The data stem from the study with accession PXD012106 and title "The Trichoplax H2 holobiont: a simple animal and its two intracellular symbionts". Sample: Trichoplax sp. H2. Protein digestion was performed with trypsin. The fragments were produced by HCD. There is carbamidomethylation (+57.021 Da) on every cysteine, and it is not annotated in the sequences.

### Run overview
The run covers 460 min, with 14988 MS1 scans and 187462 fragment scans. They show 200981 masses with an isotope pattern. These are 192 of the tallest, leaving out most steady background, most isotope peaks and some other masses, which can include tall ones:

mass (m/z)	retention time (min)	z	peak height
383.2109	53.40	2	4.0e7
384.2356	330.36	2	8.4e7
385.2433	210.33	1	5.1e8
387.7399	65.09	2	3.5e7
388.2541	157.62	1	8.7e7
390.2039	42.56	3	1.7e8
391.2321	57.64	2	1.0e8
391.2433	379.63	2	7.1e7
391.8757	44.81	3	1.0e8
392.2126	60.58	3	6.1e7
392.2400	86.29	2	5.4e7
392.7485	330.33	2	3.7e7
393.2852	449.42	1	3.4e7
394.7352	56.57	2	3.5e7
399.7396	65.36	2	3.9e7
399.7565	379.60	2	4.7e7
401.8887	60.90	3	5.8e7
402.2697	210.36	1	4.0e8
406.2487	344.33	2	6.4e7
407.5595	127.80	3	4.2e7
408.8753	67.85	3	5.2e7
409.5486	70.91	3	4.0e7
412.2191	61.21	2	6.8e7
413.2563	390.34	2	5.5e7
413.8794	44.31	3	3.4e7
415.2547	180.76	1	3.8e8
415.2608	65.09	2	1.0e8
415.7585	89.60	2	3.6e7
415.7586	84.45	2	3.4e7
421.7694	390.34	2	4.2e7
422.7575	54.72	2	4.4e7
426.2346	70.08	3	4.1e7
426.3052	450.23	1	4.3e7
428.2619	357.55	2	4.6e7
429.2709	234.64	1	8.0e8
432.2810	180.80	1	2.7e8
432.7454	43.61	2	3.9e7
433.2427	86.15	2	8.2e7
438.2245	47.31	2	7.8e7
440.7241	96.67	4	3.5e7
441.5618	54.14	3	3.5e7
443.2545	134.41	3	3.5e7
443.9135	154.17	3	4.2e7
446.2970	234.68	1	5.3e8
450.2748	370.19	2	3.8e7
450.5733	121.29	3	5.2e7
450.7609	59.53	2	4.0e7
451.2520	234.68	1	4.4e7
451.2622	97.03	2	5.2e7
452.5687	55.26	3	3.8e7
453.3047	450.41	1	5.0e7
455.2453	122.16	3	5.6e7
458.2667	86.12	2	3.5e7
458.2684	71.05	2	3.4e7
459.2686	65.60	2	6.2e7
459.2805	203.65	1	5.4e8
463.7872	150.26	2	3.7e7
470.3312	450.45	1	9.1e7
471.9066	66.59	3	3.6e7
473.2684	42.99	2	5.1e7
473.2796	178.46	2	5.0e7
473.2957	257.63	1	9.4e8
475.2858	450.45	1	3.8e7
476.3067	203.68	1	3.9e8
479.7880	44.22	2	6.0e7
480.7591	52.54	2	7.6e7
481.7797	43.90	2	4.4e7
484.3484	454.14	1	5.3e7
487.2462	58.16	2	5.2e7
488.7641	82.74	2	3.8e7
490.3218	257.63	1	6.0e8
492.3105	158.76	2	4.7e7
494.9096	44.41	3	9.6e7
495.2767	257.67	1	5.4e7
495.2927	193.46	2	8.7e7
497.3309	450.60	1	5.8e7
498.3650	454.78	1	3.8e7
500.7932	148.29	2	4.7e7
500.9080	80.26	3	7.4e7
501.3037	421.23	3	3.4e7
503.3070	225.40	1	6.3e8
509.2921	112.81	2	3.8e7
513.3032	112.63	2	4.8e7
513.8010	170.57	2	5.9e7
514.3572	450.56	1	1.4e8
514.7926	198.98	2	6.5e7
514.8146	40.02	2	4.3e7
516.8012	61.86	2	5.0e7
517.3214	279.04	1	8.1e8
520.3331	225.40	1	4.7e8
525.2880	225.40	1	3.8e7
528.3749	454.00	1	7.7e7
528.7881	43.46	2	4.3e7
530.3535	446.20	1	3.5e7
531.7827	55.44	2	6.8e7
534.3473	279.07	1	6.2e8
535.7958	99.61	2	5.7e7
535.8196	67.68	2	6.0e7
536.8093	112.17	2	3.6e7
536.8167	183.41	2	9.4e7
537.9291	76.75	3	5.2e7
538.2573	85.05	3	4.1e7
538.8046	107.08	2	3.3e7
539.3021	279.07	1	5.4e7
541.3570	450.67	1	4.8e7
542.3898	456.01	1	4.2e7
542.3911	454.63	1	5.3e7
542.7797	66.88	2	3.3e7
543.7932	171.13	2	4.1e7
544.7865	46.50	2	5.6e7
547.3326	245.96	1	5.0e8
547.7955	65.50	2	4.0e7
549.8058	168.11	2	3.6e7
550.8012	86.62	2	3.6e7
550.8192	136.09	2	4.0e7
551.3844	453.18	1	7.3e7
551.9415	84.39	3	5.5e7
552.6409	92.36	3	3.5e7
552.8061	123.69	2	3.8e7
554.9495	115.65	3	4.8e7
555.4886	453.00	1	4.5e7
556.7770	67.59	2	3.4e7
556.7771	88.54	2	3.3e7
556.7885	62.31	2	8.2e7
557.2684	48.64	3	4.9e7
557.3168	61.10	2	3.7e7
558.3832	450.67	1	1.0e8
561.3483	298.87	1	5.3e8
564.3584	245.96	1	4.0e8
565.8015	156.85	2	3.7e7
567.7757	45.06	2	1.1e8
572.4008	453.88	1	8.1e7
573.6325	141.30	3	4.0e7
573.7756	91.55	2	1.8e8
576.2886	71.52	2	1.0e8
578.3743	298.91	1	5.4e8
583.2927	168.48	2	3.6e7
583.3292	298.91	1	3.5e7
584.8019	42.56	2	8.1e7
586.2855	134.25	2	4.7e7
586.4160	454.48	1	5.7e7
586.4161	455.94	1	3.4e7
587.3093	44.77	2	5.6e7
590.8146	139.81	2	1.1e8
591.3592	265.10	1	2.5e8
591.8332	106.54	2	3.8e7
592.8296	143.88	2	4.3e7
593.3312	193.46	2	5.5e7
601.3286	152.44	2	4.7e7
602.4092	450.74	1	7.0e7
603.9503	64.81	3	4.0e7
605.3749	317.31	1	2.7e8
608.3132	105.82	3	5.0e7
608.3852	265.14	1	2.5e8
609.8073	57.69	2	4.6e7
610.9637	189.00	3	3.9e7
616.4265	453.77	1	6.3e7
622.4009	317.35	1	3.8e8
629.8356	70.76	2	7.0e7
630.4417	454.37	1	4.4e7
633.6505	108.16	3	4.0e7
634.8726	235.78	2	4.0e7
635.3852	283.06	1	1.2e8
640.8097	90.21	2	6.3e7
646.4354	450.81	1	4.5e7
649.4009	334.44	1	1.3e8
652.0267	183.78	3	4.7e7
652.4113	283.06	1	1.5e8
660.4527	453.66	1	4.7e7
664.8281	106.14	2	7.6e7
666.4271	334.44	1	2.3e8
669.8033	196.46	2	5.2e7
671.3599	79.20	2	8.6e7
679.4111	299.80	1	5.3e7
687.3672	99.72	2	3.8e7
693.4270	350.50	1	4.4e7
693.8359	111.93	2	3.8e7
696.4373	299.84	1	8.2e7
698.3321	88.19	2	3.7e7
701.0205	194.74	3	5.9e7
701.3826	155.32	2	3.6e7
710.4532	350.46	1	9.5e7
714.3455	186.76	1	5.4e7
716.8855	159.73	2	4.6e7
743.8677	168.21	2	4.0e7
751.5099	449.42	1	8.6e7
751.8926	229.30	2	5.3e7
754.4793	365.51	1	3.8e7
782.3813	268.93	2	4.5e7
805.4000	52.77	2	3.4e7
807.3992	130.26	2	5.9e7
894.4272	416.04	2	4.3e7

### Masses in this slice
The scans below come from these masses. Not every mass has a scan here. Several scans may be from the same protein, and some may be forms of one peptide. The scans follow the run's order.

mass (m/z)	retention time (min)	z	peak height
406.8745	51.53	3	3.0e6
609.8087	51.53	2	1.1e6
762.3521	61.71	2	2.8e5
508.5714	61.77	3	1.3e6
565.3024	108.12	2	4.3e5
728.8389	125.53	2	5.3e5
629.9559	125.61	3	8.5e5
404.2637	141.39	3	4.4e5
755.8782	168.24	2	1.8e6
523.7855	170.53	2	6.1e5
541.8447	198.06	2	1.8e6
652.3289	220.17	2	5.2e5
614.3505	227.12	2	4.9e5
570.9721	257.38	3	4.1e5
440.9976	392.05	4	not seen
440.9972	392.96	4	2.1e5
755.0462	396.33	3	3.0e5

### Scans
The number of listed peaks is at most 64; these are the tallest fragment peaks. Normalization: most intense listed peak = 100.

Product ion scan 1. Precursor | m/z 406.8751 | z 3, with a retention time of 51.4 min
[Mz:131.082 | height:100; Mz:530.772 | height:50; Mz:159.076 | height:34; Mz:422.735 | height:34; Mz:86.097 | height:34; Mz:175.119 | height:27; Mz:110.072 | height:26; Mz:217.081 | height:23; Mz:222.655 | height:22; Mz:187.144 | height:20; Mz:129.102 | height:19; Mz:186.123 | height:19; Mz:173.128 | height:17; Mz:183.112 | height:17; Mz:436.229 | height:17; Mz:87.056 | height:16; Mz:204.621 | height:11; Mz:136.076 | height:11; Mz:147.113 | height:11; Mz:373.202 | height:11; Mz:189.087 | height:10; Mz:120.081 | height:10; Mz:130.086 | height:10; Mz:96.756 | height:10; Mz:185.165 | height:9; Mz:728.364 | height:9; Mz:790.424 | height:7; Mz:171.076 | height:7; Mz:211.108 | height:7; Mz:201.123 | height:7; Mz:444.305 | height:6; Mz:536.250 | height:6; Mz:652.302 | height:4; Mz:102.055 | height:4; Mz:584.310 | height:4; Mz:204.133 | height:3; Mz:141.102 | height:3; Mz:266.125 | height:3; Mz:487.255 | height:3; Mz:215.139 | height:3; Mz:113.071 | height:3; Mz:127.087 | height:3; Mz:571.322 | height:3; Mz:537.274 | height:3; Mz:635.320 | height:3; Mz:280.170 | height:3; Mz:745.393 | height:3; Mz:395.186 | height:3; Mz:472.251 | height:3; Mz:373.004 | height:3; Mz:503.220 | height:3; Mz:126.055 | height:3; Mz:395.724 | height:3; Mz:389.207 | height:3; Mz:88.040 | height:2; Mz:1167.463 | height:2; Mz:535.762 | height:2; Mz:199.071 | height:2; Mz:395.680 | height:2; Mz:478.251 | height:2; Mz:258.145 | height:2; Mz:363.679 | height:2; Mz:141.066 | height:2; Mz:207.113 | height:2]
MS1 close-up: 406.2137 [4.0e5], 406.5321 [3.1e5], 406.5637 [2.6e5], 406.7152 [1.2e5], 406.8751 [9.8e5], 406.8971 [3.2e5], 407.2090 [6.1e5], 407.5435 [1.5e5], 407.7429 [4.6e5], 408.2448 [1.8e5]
Suggested sequence: SASEVGEDLRR
How sure: 99%
Other candidates: -
Fragment ions:
m/z 175.119: y1
m/z 444.305: y3
m/z 222.655: y3^2+
m/z 280.170: y4^2+
m/z 745.393: y6
m/z 373.202: y6^2+
m/z 422.735: y7^2+
m/z 487.255: y8^2+
m/z 530.772: y9^2+
m/z 159.076: b2
m/z 728.364: y6-NH3
m/z 478.251: y8-H2O^2+
m/z 141.066: b2-H2O
m/z 131.082: a2
m/z 189.087: internal SE-CO
m/z 199.071: internal SE-H2O
m/z 217.081: internal SE
m/z 86.097: imm L/I
m/z 88.040: imm D
m/z 102.055: imm E

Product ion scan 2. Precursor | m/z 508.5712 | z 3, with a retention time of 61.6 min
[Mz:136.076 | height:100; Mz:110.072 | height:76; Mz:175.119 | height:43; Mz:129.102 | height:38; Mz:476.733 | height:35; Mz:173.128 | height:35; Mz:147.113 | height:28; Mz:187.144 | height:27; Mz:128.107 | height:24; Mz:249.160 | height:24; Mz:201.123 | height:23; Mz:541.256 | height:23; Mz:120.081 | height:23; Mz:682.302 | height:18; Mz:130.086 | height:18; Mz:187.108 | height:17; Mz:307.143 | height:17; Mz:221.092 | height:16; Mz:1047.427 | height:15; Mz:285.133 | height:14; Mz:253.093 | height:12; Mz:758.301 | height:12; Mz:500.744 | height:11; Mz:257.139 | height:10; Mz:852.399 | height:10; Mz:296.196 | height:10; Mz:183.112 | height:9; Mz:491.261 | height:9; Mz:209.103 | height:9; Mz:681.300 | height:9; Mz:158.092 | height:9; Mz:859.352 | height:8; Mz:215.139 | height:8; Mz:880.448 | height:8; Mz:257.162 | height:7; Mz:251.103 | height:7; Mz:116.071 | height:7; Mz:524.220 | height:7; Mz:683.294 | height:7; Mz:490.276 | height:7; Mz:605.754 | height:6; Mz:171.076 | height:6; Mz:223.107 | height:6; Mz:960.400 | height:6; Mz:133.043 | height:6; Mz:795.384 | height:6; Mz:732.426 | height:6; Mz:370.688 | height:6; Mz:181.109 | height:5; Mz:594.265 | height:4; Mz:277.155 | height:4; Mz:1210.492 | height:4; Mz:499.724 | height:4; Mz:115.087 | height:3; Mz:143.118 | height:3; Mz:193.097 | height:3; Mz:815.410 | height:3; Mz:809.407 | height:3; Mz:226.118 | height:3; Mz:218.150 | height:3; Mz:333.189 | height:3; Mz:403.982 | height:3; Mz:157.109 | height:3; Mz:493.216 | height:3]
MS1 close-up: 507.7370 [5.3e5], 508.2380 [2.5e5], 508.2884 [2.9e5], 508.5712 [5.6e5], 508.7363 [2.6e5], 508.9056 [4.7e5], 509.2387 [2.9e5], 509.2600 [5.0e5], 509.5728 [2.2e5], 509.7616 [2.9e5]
Suggested sequence: VTIYSTTGCPHCK
How sure: 99%
Other candidates: -
Fragment ions:
m/z 147.113: y1
m/z 307.143: y2
m/z 541.256: y4
m/z 758.301: y6
m/z 859.352: y7
m/z 960.400: y8
m/z 1047.427: y9
m/z 524.220: y9^2+
m/z 1210.492: y10
m/z 605.754: y10^2+
m/z 201.123: b2
m/z 129.102: y1-H2O
m/z 130.086: y1-NH3
m/z 183.112: b2-H2O
m/z 296.196: b3-H2O
m/z 173.128: a2
m/z 187.144: internal TI-CO
m/z 215.139: internal TI
m/z 223.107: internal YS-CO
m/z 249.160: internal IY-CO
m/z 251.103: internal YS
m/z 277.155: internal IY
m/z 110.072: imm H
m/z 133.043: imm C(cam)
m/z 136.076: imm Y
Probable second peptide in the scan: YGLSTCASR/2 at m/z 507.74, with y1 175.119, b2 221.092, y3 333.189, y4 493.216, y5 594.265, y6 681.300

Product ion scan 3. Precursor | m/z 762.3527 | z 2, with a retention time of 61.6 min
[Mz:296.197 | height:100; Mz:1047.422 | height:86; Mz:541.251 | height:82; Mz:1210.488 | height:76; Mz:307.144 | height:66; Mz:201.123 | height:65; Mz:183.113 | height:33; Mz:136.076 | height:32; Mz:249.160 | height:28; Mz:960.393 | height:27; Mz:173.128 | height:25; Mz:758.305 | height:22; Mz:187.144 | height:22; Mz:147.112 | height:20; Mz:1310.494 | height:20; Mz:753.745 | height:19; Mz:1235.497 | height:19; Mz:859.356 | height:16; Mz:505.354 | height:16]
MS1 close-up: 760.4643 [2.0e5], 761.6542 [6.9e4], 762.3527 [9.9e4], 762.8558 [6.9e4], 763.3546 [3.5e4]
Same neutral mass as scan 2, at another charge and at about the same time. Recurring here: scan 2's y1, y2, y4, y6, y7, y8, y9 and y10.
Suggested sequence: VTIYSTTGCPHCK
How sure: 99%
Other candidates: -
Fragment ions:
m/z 147.112: y1
m/z 307.144: y2
m/z 541.251: y4
m/z 758.305: y6
m/z 859.356: y7
m/z 960.393: y8
m/z 1047.422: y9
m/z 1210.488: y10
m/z 201.123: b2
m/z 183.113: b2-H2O
m/z 296.197: b3-H2O
m/z 173.128: a2
m/z 136.076: imm Y

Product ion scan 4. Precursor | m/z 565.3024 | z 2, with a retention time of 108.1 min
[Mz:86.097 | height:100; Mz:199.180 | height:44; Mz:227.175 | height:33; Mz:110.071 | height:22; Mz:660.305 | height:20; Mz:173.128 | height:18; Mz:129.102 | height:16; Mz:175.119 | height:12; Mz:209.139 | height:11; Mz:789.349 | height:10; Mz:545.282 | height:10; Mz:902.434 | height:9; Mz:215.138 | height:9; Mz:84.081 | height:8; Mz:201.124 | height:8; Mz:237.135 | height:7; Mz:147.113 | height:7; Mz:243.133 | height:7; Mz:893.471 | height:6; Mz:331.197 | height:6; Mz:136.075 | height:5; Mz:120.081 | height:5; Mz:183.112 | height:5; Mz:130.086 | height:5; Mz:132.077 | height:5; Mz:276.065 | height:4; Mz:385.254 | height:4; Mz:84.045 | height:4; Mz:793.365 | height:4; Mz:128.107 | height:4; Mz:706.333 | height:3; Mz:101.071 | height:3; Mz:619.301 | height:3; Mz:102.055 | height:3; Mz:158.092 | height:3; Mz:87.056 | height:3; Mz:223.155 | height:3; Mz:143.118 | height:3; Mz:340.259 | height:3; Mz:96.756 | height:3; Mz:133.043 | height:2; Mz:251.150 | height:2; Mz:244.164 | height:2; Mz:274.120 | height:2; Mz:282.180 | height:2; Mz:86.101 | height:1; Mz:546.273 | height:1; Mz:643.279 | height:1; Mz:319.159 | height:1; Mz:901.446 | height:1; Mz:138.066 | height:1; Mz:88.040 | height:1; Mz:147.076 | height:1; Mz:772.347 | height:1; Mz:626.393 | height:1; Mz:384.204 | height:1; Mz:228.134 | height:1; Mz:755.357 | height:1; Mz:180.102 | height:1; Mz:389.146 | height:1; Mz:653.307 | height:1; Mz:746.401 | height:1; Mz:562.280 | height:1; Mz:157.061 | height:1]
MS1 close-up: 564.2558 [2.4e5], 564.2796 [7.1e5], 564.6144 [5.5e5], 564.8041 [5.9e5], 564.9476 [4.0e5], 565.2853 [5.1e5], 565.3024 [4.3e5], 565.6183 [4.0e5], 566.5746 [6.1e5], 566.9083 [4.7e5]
Suggested sequence: no reliable match

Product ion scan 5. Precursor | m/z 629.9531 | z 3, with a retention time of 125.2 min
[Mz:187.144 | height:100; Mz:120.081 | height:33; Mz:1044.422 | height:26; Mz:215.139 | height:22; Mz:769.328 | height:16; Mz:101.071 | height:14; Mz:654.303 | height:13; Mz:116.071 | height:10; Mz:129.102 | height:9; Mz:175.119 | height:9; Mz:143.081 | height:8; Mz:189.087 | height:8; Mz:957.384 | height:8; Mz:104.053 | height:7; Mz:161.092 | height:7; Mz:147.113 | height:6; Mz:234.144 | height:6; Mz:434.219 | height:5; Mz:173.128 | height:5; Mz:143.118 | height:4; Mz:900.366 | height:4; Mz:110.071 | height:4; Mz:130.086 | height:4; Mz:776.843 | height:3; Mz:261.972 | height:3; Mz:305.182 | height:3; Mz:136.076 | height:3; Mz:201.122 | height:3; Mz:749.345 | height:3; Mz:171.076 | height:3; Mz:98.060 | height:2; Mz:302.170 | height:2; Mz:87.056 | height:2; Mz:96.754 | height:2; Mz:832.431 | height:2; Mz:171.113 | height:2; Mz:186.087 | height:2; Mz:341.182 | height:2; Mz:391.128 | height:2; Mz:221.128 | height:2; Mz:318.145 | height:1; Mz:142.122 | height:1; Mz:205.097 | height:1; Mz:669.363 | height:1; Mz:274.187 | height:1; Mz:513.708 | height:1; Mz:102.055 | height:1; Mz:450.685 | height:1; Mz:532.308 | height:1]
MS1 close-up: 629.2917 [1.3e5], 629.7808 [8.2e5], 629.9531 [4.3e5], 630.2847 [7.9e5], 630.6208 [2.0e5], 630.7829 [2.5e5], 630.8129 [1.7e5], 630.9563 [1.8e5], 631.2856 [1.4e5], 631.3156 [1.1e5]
Suggested sequence: STFGQNCNFYHNIASK
How sure: 99%
Other candidates: -
Fragment ions:
m/z 147.113: y1
m/z 234.144: y2
m/z 305.182: y3
m/z 532.308: y5
m/z 669.363: y6
m/z 832.431: y7
m/z 776.843: y13^2+
m/z 189.087: b2
m/z 129.102: y1-H2O
m/z 130.086: y1-NH3
m/z 201.122: y4-NH3^2+
m/z 171.076: b2-H2O
m/z 318.145: b3-H2O
m/z 161.092: a2
m/z 87.056: imm N
m/z 101.071: imm Q
m/z 110.071: imm H
m/z 120.081: imm F
m/z 136.076: imm Y
Probable second peptide in the scan: TLSGMDGYCVR/2 at m/z 629.78, with y1 175.119, b2 215.139, y2 274.187, b3 302.170, y3 434.219, y5 654.303, y6 769.328, y7 900.366, y8 957.384, y9 1044.422

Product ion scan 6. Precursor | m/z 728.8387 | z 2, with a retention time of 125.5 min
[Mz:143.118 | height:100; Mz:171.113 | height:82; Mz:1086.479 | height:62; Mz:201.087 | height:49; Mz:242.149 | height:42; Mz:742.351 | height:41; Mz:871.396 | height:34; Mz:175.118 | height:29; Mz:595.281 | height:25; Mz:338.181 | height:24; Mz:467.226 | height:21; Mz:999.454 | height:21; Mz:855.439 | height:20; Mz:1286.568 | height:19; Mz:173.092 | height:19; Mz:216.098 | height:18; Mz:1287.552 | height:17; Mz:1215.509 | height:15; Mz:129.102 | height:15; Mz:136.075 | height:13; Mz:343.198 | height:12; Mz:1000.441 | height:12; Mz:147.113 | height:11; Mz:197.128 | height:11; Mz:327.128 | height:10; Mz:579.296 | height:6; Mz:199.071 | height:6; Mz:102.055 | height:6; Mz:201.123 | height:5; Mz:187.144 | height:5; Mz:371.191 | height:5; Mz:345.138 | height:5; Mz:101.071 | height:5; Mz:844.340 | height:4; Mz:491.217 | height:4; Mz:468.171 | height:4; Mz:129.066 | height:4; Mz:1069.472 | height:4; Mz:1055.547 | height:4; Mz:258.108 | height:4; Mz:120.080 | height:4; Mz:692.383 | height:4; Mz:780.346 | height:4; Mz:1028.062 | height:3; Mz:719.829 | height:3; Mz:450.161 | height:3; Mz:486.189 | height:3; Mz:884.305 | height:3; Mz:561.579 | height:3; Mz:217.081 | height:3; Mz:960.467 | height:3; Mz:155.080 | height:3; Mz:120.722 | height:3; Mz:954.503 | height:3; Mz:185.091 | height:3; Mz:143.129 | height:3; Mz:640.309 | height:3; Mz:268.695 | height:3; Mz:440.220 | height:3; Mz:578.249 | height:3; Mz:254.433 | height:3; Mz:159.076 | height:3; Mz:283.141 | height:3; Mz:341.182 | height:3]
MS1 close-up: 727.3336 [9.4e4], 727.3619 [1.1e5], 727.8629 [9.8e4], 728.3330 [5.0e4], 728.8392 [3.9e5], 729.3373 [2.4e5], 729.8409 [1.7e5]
Suggested sequence: GIAESQEFQEYR
How sure: 99%
Other candidates: -
Fragment ions:
m/z 175.118: y1
m/z 338.181: y2
m/z 467.226: y3
m/z 595.281: y4
m/z 742.351: y5
m/z 871.396: y6
m/z 999.454: y7
m/z 1086.479: y8
m/z 1215.509: y9
m/z 1286.568: y10
m/z 171.113: b2
m/z 242.149: b3
m/z 371.191: b4
m/z 578.249: y4-NH3
m/z 491.217: y7-H2O^2+
m/z 143.118: a2
m/z 343.198: a4
m/z 719.829: precursor-H2O^2+
m/z 173.092: internal AE-CO
m/z 199.071: internal ES-H2O
m/z 201.087: internal AE
m/z 216.098: internal SQ
m/z 217.081: internal ES
m/z 258.108: internal QE
m/z 327.128: internal ESQ-H2O
m/z 345.138: internal ESQ
m/z 101.071: imm Q
m/z 102.055: imm E
m/z 120.080: imm F
m/z 136.075: imm Y

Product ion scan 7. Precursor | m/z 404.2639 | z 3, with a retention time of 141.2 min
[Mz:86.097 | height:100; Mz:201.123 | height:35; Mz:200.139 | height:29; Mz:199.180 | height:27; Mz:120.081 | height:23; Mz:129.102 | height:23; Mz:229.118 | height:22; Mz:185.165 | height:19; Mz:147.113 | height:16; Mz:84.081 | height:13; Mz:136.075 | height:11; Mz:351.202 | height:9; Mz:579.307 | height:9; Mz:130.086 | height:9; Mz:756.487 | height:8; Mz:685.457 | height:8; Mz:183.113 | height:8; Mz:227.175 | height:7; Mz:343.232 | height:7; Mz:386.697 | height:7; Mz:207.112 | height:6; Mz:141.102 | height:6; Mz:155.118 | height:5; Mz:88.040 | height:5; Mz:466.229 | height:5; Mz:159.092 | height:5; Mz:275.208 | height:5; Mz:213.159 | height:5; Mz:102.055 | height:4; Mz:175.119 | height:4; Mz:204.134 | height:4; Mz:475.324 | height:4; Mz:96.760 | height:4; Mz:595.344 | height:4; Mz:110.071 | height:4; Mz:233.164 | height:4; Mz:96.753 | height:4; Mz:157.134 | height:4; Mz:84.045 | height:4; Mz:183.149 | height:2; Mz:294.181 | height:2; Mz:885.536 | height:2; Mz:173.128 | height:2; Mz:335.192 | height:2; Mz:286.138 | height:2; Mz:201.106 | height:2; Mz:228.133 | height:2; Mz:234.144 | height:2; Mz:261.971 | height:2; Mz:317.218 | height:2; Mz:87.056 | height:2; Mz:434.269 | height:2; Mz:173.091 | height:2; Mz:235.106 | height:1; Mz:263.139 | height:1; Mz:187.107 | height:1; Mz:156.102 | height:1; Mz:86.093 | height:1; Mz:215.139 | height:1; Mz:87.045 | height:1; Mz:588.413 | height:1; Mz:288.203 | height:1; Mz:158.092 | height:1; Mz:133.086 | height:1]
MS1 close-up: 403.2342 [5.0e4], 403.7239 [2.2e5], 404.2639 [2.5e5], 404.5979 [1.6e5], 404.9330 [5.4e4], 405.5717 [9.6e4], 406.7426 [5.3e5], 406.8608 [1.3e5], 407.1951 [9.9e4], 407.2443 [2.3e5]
Suggested sequence: LLVEAPITVKK
How sure: 99%
Other candidates: -
Fragment ions:
m/z 147.113: y1
m/z 275.208: y2
m/z 475.324: y4
m/z 588.413: y5
m/z 685.457: y6
m/z 343.232: y6^2+
m/z 756.487: y7
m/z 885.536: y8
m/z 227.175: b2
m/z 129.102: y1-H2O
m/z 130.086: y1-NH3
m/z 434.269: y8-H2O^2+
m/z 199.180: a2
m/z 84.045: imm E-H2O
m/z 84.081: imm K-NH3
m/z 86.097: imm L/I
m/z 102.055: imm E

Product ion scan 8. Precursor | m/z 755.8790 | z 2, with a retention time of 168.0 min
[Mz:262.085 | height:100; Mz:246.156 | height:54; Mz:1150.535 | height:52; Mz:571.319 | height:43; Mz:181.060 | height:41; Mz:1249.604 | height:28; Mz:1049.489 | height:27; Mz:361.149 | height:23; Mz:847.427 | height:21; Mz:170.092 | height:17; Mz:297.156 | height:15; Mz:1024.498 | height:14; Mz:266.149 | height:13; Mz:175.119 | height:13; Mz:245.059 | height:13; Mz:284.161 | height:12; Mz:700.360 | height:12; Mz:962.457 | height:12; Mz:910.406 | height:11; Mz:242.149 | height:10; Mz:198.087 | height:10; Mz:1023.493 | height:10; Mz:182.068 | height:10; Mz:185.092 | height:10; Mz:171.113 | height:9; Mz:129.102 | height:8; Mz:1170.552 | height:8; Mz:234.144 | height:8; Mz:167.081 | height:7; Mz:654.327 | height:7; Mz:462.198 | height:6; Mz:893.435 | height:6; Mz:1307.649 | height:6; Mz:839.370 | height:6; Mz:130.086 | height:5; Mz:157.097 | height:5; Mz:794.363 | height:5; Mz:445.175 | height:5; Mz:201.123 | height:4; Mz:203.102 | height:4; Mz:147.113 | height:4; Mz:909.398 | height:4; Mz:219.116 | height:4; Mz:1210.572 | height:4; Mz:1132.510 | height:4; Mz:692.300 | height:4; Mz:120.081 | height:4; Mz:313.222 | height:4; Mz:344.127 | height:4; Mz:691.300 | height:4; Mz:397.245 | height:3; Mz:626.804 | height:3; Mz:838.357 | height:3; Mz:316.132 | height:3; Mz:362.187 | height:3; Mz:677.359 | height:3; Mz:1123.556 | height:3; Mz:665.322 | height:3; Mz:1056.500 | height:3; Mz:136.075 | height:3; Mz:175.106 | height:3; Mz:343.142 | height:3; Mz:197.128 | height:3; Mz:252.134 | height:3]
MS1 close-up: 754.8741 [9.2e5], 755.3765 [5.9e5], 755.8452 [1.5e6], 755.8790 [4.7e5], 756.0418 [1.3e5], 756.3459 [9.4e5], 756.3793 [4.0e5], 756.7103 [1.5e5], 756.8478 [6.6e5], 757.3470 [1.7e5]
Suggested sequence: IGAVNYVECSALSK
How sure: 90%
Other candidates: -
Fragment ions:
m/z 147.113: y1
m/z 234.144: y2
m/z 665.322: y6
m/z 794.363: y7
m/z 893.435: y8
m/z 1056.500: y9
m/z 1170.552: y10
m/z 171.113: b2
m/z 242.149: b3
m/z 129.102: y1-H2O
m/z 130.086: y1-NH3
m/z 626.804: y11-NH3^2+
m/z 700.360: b7-NH3
m/z 136.075: imm Y
Probable second peptide in the scan: NM[+15.9949]VTSDFEPLDAR/2 at m/z 755.85, with y1 175.119, y2 246.156, b2 262.085, b4 462.198, y5 571.319, y7 847.427, y8 962.457, y9 1049.489, y10 1150.535, y11 1249.604

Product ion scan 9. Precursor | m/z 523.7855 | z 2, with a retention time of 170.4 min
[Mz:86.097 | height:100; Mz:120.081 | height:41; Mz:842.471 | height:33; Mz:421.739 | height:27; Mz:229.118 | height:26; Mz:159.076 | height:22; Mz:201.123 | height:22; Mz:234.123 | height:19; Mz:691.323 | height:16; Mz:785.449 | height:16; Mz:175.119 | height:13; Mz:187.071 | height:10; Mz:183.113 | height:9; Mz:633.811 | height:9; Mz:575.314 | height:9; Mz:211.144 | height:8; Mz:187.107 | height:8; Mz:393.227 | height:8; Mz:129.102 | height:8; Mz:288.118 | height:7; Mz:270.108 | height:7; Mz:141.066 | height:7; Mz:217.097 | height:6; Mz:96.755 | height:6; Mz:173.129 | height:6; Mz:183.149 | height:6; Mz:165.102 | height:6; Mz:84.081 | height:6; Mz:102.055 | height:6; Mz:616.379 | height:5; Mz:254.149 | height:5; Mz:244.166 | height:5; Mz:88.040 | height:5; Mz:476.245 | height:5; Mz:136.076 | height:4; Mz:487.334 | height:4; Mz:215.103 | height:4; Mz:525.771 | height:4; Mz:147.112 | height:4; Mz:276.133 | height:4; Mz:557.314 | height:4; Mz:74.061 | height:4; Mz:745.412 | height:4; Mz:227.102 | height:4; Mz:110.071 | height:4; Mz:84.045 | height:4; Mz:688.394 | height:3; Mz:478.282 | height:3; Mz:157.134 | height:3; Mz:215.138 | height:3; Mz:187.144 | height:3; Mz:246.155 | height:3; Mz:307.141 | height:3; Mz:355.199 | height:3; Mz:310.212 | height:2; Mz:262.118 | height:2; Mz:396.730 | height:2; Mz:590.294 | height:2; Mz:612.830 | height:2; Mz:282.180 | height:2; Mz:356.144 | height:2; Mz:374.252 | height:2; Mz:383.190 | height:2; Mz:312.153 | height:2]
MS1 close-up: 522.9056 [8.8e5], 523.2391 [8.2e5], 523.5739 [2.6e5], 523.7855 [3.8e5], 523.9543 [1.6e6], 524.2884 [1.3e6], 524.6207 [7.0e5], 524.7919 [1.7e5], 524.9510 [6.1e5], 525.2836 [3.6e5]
Suggested sequence: NFPLVVSDR
How sure: 99%
Other candidates: -
Fragment ions:
m/z 175.119: y1
m/z 476.245: y4
m/z 575.314: y5
m/z 688.394: y6
m/z 785.449: y7
m/z 393.227: y7^2+
m/z 262.118: b2
m/z 234.123: a2
m/z 310.212: internal PLV
m/z 86.097: imm L/I
m/z 88.040: imm D
m/z 120.081: imm F

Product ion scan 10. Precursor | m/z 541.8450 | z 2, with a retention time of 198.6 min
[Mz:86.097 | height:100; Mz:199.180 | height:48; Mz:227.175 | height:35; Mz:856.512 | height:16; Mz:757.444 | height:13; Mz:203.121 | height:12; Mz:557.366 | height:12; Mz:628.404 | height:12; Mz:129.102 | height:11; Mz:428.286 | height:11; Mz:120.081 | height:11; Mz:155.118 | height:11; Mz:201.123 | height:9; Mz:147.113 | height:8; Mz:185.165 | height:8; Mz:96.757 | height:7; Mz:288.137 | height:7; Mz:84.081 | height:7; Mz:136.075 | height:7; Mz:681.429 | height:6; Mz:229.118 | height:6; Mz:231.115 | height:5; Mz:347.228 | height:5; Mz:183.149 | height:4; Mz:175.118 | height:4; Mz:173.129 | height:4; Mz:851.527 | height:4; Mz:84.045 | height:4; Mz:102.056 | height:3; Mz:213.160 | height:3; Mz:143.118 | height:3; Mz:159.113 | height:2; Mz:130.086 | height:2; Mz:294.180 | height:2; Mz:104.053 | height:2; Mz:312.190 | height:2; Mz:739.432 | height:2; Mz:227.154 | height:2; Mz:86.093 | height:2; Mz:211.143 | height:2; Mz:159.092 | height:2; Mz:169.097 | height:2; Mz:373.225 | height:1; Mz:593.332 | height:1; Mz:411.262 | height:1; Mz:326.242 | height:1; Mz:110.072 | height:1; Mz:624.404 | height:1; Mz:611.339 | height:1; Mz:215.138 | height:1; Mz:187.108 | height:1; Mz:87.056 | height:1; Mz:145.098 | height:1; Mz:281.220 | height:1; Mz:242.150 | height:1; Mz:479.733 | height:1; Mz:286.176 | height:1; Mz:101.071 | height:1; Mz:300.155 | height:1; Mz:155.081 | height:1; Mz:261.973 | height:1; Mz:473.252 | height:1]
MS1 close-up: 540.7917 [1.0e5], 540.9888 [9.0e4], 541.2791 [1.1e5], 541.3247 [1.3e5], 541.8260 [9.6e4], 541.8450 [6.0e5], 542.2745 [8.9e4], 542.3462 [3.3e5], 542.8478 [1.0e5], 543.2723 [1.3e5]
Against scan 7, this peptide measures about 128.09 Da lighter. Recurring here: scan 7's b2 and y1. Moved by the same mass: that scan's y4 to 347.228 (y3 here), y6 to 557.366 (y5 here), y7 to 628.404 (y6 here), y8 to 757.444 (y7 here).
Suggested sequence: LLVEAPITVK
How sure: 99%
Other candidates: -
Fragment ions:
m/z 147.113: y1
m/z 347.228: y3
m/z 557.366: y5
m/z 628.404: y6
m/z 757.444: y7
m/z 856.512: y8
m/z 227.175: b2
m/z 326.242: b3
m/z 129.102: y1-H2O
m/z 130.086: y1-NH3
m/z 739.432: y7-H2O
m/z 199.180: a2
m/z 169.097: internal AP
m/z 173.129: internal TV-CO
m/z 183.149: internal PI-CO
m/z 185.165: internal LV-CO
m/z 201.123: internal TV
m/z 211.143: internal PI
m/z 213.160: internal LV
m/z 215.138: internal IT
m/z 229.118: internal VE
m/z 294.180: internal PIT-H2O
m/z 300.155: internal VEA
m/z 312.190: internal PIT
m/z 411.262: internal PITV
m/z 84.045: imm E-H2O
m/z 84.081: imm K-NH3
m/z 86.097: imm L/I
m/z 102.056: imm E
Probable second peptide in the scan: VMGIGPVPAIK/2 at m/z 541.32, with b2 231.115, b3 288.137, y4 428.286, y6 624.404, y7 681.429

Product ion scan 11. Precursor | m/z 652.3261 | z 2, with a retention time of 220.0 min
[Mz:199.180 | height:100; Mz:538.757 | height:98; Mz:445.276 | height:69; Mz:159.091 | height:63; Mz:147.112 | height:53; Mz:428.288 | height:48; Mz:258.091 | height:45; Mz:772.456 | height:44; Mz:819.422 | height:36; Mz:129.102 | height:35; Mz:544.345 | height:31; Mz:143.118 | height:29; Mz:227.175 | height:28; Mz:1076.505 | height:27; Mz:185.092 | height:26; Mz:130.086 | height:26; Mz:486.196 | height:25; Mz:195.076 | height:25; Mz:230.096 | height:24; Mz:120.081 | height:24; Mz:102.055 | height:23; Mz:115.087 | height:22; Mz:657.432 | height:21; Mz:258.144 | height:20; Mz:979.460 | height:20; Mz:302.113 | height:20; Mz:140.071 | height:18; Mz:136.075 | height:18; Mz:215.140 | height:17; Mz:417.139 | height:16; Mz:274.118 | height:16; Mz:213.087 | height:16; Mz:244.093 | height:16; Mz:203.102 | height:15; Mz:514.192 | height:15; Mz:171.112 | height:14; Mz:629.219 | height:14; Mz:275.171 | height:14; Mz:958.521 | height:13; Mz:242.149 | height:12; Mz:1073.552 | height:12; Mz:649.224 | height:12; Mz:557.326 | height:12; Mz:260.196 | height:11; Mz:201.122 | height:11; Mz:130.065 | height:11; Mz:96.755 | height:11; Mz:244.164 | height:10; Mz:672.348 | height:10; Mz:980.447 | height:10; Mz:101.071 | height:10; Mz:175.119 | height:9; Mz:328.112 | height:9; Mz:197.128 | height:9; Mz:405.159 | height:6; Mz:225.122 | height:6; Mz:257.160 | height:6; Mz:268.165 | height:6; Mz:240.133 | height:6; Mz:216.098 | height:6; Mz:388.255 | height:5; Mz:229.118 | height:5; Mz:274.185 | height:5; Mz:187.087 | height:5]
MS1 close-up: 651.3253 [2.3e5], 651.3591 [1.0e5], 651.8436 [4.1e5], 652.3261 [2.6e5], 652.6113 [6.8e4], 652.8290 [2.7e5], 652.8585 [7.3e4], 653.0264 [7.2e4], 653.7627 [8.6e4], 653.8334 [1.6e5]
Suggested sequence: ETDWDLVGLQK
How sure: 90%
Other candidates: -
Fragment ions:
m/z 147.112: y1
m/z 275.171: y2
m/z 388.255: y3
m/z 445.276: y4
m/z 544.345: y5
m/z 657.432: y6
m/z 772.456: y7
m/z 958.521: y8
m/z 1073.552: y9
m/z 129.102: y1-H2O
m/z 130.086: y1-NH3
m/z 257.160: y2-H2O
m/z 258.144: y2-NH3
m/z 213.087: b2-H2O
m/z 328.112: b3-H2O
m/z 514.192: b4-H2O
m/z 629.219: b5-H2O
m/z 102.055: a1
m/z 203.102: a2
m/z 417.139: internal DWD
m/z 101.071: imm Q
m/z 159.091: imm W
Probable second peptide in the scan: IIPCFDEPALK/2 at m/z 651.84, with b2 227.175, y2 260.196, y4 428.288, y5 557.326, y7 819.422, y9 1076.505

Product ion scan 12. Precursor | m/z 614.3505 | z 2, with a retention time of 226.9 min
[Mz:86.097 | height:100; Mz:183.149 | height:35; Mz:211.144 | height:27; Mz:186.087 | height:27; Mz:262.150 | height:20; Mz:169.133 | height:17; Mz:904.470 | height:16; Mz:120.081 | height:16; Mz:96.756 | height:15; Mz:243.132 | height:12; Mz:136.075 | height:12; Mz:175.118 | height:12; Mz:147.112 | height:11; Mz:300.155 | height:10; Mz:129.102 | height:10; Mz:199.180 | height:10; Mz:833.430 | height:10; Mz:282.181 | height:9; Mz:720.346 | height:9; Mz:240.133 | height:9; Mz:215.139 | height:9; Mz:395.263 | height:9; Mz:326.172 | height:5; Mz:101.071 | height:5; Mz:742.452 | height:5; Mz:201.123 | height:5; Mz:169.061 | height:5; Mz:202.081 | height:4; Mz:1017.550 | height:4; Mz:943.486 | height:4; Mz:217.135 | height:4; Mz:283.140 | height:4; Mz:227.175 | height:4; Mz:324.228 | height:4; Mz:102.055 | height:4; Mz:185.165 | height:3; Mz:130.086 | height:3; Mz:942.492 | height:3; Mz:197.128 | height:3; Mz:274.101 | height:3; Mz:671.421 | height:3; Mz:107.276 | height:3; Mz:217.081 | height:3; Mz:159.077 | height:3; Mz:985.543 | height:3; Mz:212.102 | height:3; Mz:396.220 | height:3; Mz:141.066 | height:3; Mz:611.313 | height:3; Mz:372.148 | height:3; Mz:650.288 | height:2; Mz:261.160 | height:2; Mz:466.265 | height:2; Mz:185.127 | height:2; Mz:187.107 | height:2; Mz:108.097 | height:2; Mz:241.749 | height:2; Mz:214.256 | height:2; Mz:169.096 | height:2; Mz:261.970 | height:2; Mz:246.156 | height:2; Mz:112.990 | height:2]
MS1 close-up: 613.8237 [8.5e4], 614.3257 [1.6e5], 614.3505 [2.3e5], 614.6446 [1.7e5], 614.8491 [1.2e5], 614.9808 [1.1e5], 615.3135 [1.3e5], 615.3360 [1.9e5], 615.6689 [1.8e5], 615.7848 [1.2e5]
Suggested sequence: LPIALTELDSR
How sure: 99%
Other candidates: -
Fragment ions:
m/z 175.118: y1
m/z 262.150: y2
m/z 720.346: y6
m/z 833.430: y7
m/z 904.470: y8
m/z 1017.550: y9
m/z 211.144: b2
m/z 324.228: b3
m/z 395.263: b4
m/z 183.149: a2
m/z 185.127: internal IA
m/z 197.128: internal LT-H2O
m/z 215.139: internal LT
m/z 243.132: internal EL
m/z 282.181: internal PIA
m/z 86.097: imm L/I
m/z 102.055: imm E

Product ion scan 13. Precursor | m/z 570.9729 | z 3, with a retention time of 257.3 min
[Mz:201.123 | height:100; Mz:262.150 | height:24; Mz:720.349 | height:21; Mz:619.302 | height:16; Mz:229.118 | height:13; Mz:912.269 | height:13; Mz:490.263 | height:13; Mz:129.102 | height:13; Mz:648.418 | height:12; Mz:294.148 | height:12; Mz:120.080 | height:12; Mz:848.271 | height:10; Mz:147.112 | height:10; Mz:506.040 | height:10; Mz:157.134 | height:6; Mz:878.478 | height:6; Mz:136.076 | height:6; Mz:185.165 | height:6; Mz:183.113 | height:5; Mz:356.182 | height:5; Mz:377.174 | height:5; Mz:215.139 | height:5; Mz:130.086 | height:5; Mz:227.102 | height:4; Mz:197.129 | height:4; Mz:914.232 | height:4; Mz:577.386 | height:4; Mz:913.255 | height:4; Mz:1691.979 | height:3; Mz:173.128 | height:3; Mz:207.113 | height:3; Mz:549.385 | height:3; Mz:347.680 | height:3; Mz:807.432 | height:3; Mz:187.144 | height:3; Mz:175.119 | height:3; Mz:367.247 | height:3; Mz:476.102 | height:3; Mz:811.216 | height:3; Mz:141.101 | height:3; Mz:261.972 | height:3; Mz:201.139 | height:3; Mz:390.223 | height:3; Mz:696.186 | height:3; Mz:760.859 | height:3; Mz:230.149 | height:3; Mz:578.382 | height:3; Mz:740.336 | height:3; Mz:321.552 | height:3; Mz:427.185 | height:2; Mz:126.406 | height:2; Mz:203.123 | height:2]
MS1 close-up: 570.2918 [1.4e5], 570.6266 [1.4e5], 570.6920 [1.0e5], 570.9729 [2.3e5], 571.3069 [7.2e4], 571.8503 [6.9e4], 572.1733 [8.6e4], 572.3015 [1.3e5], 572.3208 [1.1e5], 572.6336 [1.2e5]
Against scan 12, this peptide measures about 483.21 Da heavier. Recurring here: that scan's y1, y2 and y6. Moved by the same mass: scan 12's b3 to 807.432 (b7 here), b4 to 878.478 (b8 here).
Suggested sequence: DDPRLPIALTELDSR
How sure: 99%
Other candidates: -
Fragment ions:
m/z 175.119: y1
m/z 262.150: y2
m/z 377.174: y3
m/z 490.263: y4
m/z 619.302: y5
m/z 720.349: y6
m/z 347.680: b6^2+
m/z 807.432: b7
m/z 878.478: b8
m/z 367.247: internal PRL
m/z 648.418: internal PRLPIA

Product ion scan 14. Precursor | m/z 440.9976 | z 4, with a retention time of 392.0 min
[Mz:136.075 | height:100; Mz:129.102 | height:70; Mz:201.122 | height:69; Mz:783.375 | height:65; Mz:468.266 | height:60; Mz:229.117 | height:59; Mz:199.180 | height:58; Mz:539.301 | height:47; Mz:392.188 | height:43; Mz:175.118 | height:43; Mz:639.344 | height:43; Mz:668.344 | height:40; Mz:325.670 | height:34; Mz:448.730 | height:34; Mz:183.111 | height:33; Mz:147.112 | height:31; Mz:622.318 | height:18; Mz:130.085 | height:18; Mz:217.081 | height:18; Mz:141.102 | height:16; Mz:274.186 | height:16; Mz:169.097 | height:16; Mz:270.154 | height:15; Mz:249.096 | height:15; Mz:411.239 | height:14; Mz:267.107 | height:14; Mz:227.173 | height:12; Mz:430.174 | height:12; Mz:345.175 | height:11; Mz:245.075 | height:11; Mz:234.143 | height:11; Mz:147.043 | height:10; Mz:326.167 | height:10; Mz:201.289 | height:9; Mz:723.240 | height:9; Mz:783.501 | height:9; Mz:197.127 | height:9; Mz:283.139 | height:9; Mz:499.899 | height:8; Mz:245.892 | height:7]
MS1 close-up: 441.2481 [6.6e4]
Suggested sequence: DLKPANILLDEAGHVR
How sure: 99%
Other candidates: -
Fragment ions:
m/z 175.118: y1
m/z 274.186: y2
m/z 468.266: y4
m/z 539.301: y5
m/z 270.154: y5^2+
m/z 668.344: y6
m/z 783.375: y7
m/z 392.188: y7^2+
m/z 448.730: y8^2+
m/z 229.117: b2
m/z 639.344: b6
m/z 325.670: y6-H2O^2+
m/z 622.318: b6-NH3
m/z 201.122: a2
m/z 141.102: internal PA-CO
m/z 169.097: internal PA
m/z 199.180: internal IL-CO
m/z 217.081: internal DE-CO
m/z 227.173: internal IL
m/z 245.075: internal DE
m/z 283.139: internal PAN

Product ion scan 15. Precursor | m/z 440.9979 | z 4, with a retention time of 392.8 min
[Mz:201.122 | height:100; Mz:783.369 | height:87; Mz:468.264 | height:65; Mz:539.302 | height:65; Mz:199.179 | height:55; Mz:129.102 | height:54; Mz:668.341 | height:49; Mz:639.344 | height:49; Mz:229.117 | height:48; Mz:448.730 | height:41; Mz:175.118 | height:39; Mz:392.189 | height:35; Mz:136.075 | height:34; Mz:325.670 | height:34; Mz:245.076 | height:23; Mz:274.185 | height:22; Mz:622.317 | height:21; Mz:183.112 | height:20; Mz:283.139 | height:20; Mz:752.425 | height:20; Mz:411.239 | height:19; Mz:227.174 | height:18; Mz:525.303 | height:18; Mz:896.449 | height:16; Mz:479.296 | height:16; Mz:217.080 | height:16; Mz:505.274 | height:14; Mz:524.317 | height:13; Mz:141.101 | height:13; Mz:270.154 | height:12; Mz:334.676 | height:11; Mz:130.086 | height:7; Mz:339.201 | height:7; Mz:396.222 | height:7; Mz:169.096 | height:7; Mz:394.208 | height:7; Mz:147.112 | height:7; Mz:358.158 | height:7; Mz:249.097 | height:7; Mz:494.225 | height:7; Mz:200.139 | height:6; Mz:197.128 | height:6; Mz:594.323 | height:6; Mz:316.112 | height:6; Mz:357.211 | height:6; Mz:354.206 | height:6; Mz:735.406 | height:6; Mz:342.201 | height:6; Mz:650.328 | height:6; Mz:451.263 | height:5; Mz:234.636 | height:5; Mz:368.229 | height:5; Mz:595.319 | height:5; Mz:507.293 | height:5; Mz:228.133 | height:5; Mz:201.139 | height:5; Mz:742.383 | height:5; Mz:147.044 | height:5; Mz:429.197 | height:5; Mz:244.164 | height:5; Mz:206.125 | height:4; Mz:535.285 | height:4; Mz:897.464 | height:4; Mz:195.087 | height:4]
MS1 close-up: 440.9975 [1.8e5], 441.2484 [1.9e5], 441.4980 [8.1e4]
The same precursor as scan 14. The peaks in common include scan 14's y2, y4, y5, y5^2+, y6, y7, y7^2+ and y8^2+.
Suggested sequence: DLKPANILLDEAGHVR
How sure: 99%
Other candidates: -
Fragment ions:
m/z 175.118: y1
m/z 274.185: y2
m/z 411.239: y3
m/z 206.125: y3^2+
m/z 468.264: y4
m/z 234.636: y4^2+
m/z 539.302: y5
m/z 270.154: y5^2+
m/z 668.341: y6
m/z 334.676: y6^2+
m/z 783.369: y7
m/z 392.189: y7^2+
m/z 896.449: y8
m/z 448.730: y8^2+
m/z 505.274: y9^2+
m/z 229.117: b2
m/z 357.211: b3
m/z 525.303: b5
m/z 639.344: b6
m/z 752.425: b7
m/z 650.328: y6-H2O
m/z 325.670: y6-H2O^2+
m/z 339.201: b3-H2O
m/z 507.293: b5-H2O
m/z 622.317: b6-NH3
m/z 201.122: a2
m/z 141.101: internal PA-CO
m/z 169.096: internal PA
m/z 195.087: internal GH
m/z 199.179: internal IL-CO
m/z 200.139: internal NI-CO
m/z 217.080: internal DE-CO
m/z 227.174: internal IL
m/z 228.133: internal NI
m/z 245.076: internal DE
m/z 283.139: internal PAN
m/z 316.112: internal DEA
m/z 342.201: internal LLD
m/z 358.158: internal LDE
m/z 396.222: internal PANI
m/z 429.197: internal LDEA

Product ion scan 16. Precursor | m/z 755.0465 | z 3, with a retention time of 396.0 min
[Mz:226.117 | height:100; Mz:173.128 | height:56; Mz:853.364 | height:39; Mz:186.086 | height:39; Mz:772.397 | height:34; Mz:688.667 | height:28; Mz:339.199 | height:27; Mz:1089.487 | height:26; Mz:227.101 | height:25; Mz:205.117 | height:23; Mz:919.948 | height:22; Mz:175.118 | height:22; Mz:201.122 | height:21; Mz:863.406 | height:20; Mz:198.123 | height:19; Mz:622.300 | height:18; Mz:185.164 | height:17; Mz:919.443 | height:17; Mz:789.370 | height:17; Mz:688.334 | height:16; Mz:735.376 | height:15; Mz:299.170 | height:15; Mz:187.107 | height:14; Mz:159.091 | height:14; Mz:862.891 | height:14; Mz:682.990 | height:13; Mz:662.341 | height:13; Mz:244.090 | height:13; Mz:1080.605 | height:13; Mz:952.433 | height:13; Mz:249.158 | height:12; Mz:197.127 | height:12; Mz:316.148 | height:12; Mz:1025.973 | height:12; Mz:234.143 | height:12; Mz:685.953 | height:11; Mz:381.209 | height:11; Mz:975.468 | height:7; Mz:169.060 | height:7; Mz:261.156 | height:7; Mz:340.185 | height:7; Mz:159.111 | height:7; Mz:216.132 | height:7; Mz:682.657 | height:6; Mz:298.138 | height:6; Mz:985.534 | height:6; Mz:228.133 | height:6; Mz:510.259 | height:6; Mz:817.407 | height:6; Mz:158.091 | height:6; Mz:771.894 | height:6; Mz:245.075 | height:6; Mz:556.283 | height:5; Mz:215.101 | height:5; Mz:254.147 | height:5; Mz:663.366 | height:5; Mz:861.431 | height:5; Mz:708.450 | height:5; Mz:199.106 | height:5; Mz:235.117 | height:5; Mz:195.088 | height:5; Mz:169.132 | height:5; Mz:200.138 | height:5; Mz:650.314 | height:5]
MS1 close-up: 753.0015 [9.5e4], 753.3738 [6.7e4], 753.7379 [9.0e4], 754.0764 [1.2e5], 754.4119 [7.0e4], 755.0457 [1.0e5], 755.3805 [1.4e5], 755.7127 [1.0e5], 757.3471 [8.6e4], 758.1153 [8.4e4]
Suggested sequence: TVPQIFFNNIHVGGNDEFSK
How sure: 99%
Other candidates: -
Fragment ions:
m/z 234.143: y2
m/z 381.209: y3
m/z 510.259: y4
m/z 853.364: y8
m/z 952.433: y9
m/z 1089.487: y10
m/z 789.370: y14^2+
m/z 862.891: y15^2+
m/z 919.443: y16^2+
m/z 688.334: y18^3+
m/z 201.122: b2
m/z 216.132: y2-H2O
m/z 173.128: a2
m/z 339.199: internal PQI
m/z 688.667: y18^3+ 13C
m/z 919.948: y16^2+ 13C

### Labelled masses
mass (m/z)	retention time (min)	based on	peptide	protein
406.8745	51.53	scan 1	SASEVGEDLRR	Uncharacterized protein (B3S2L2)
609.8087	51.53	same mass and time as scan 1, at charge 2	SASEVGEDLRR	Uncharacterized protein (B3S2L2)
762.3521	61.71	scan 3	VTIYSTTGCPHCK	Uncharacterized protein (B3S2L2)
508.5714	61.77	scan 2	VTIYSTTGCPHCK	Uncharacterized protein (B3S2L2)
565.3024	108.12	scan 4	unknown	-
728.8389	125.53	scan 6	GIAESQEFQEYR	Uncharacterized protein (B3S2L2)
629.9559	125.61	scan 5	STFGQNCNFYHNIASK	Leukotriene A(4) hydrolase (B3RUY4)
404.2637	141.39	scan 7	LLVEAPITVKK	Leukotriene A(4) hydrolase (B3RUY4)
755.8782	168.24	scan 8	IGAVNYVECSALSK	Uncharacterized protein (B3RJC4)
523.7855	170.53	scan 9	NFPLVVSDR	G protein-coupled receptor kinase (B3S4A3)
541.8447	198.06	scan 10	LLVEAPITVK	Leukotriene A(4) hydrolase (B3RUY4)
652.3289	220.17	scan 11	ETDWDLVGLQK	G protein-coupled receptor kinase (B3S4A3)
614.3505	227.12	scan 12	LPIALTELDSR	Uncharacterized protein (B3S2L2)
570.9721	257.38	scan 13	DDPRLPIALTELDSR	Uncharacterized protein (B3S2L2)
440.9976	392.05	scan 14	DLKPANILLDEAGHVR	G protein-coupled receptor kinase (B3S4A3)
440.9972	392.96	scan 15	DLKPANILLDEAGHVR	G protein-coupled receptor kinase (B3S4A3)
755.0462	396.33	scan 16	TVPQIFFNNIHVGGNDEFSK	Uncharacterized protein (B3S2L2)

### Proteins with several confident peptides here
- Scans 1, 2, 3, 6, 12, 13 and 16: 6 peptides of Uncharacterized protein (TRIADDRAFT_64079, B3S2L2, Trichoplax adhaerens). These scans cover residues 150-162, 198-217, 349-359, 380-391 and 481-495 of its 576 residues.
- Scans 5, 7 and 10: 3 peptides of Leukotriene A(4) hydrolase (TRIADDRAFT_23795, B3RUY4, Trichoplax adhaerens). These scans cover residues 513-523 and 593-608 of its 616 residues.
- Scans 9, 11, 14 and 15: 3 peptides of G protein-coupled receptor kinase (TRIADDRAFT_59012, B3S4A3, Trichoplax adhaerens). These scans cover residues 314-329, 452-462 and 505-513 of its 653 residues.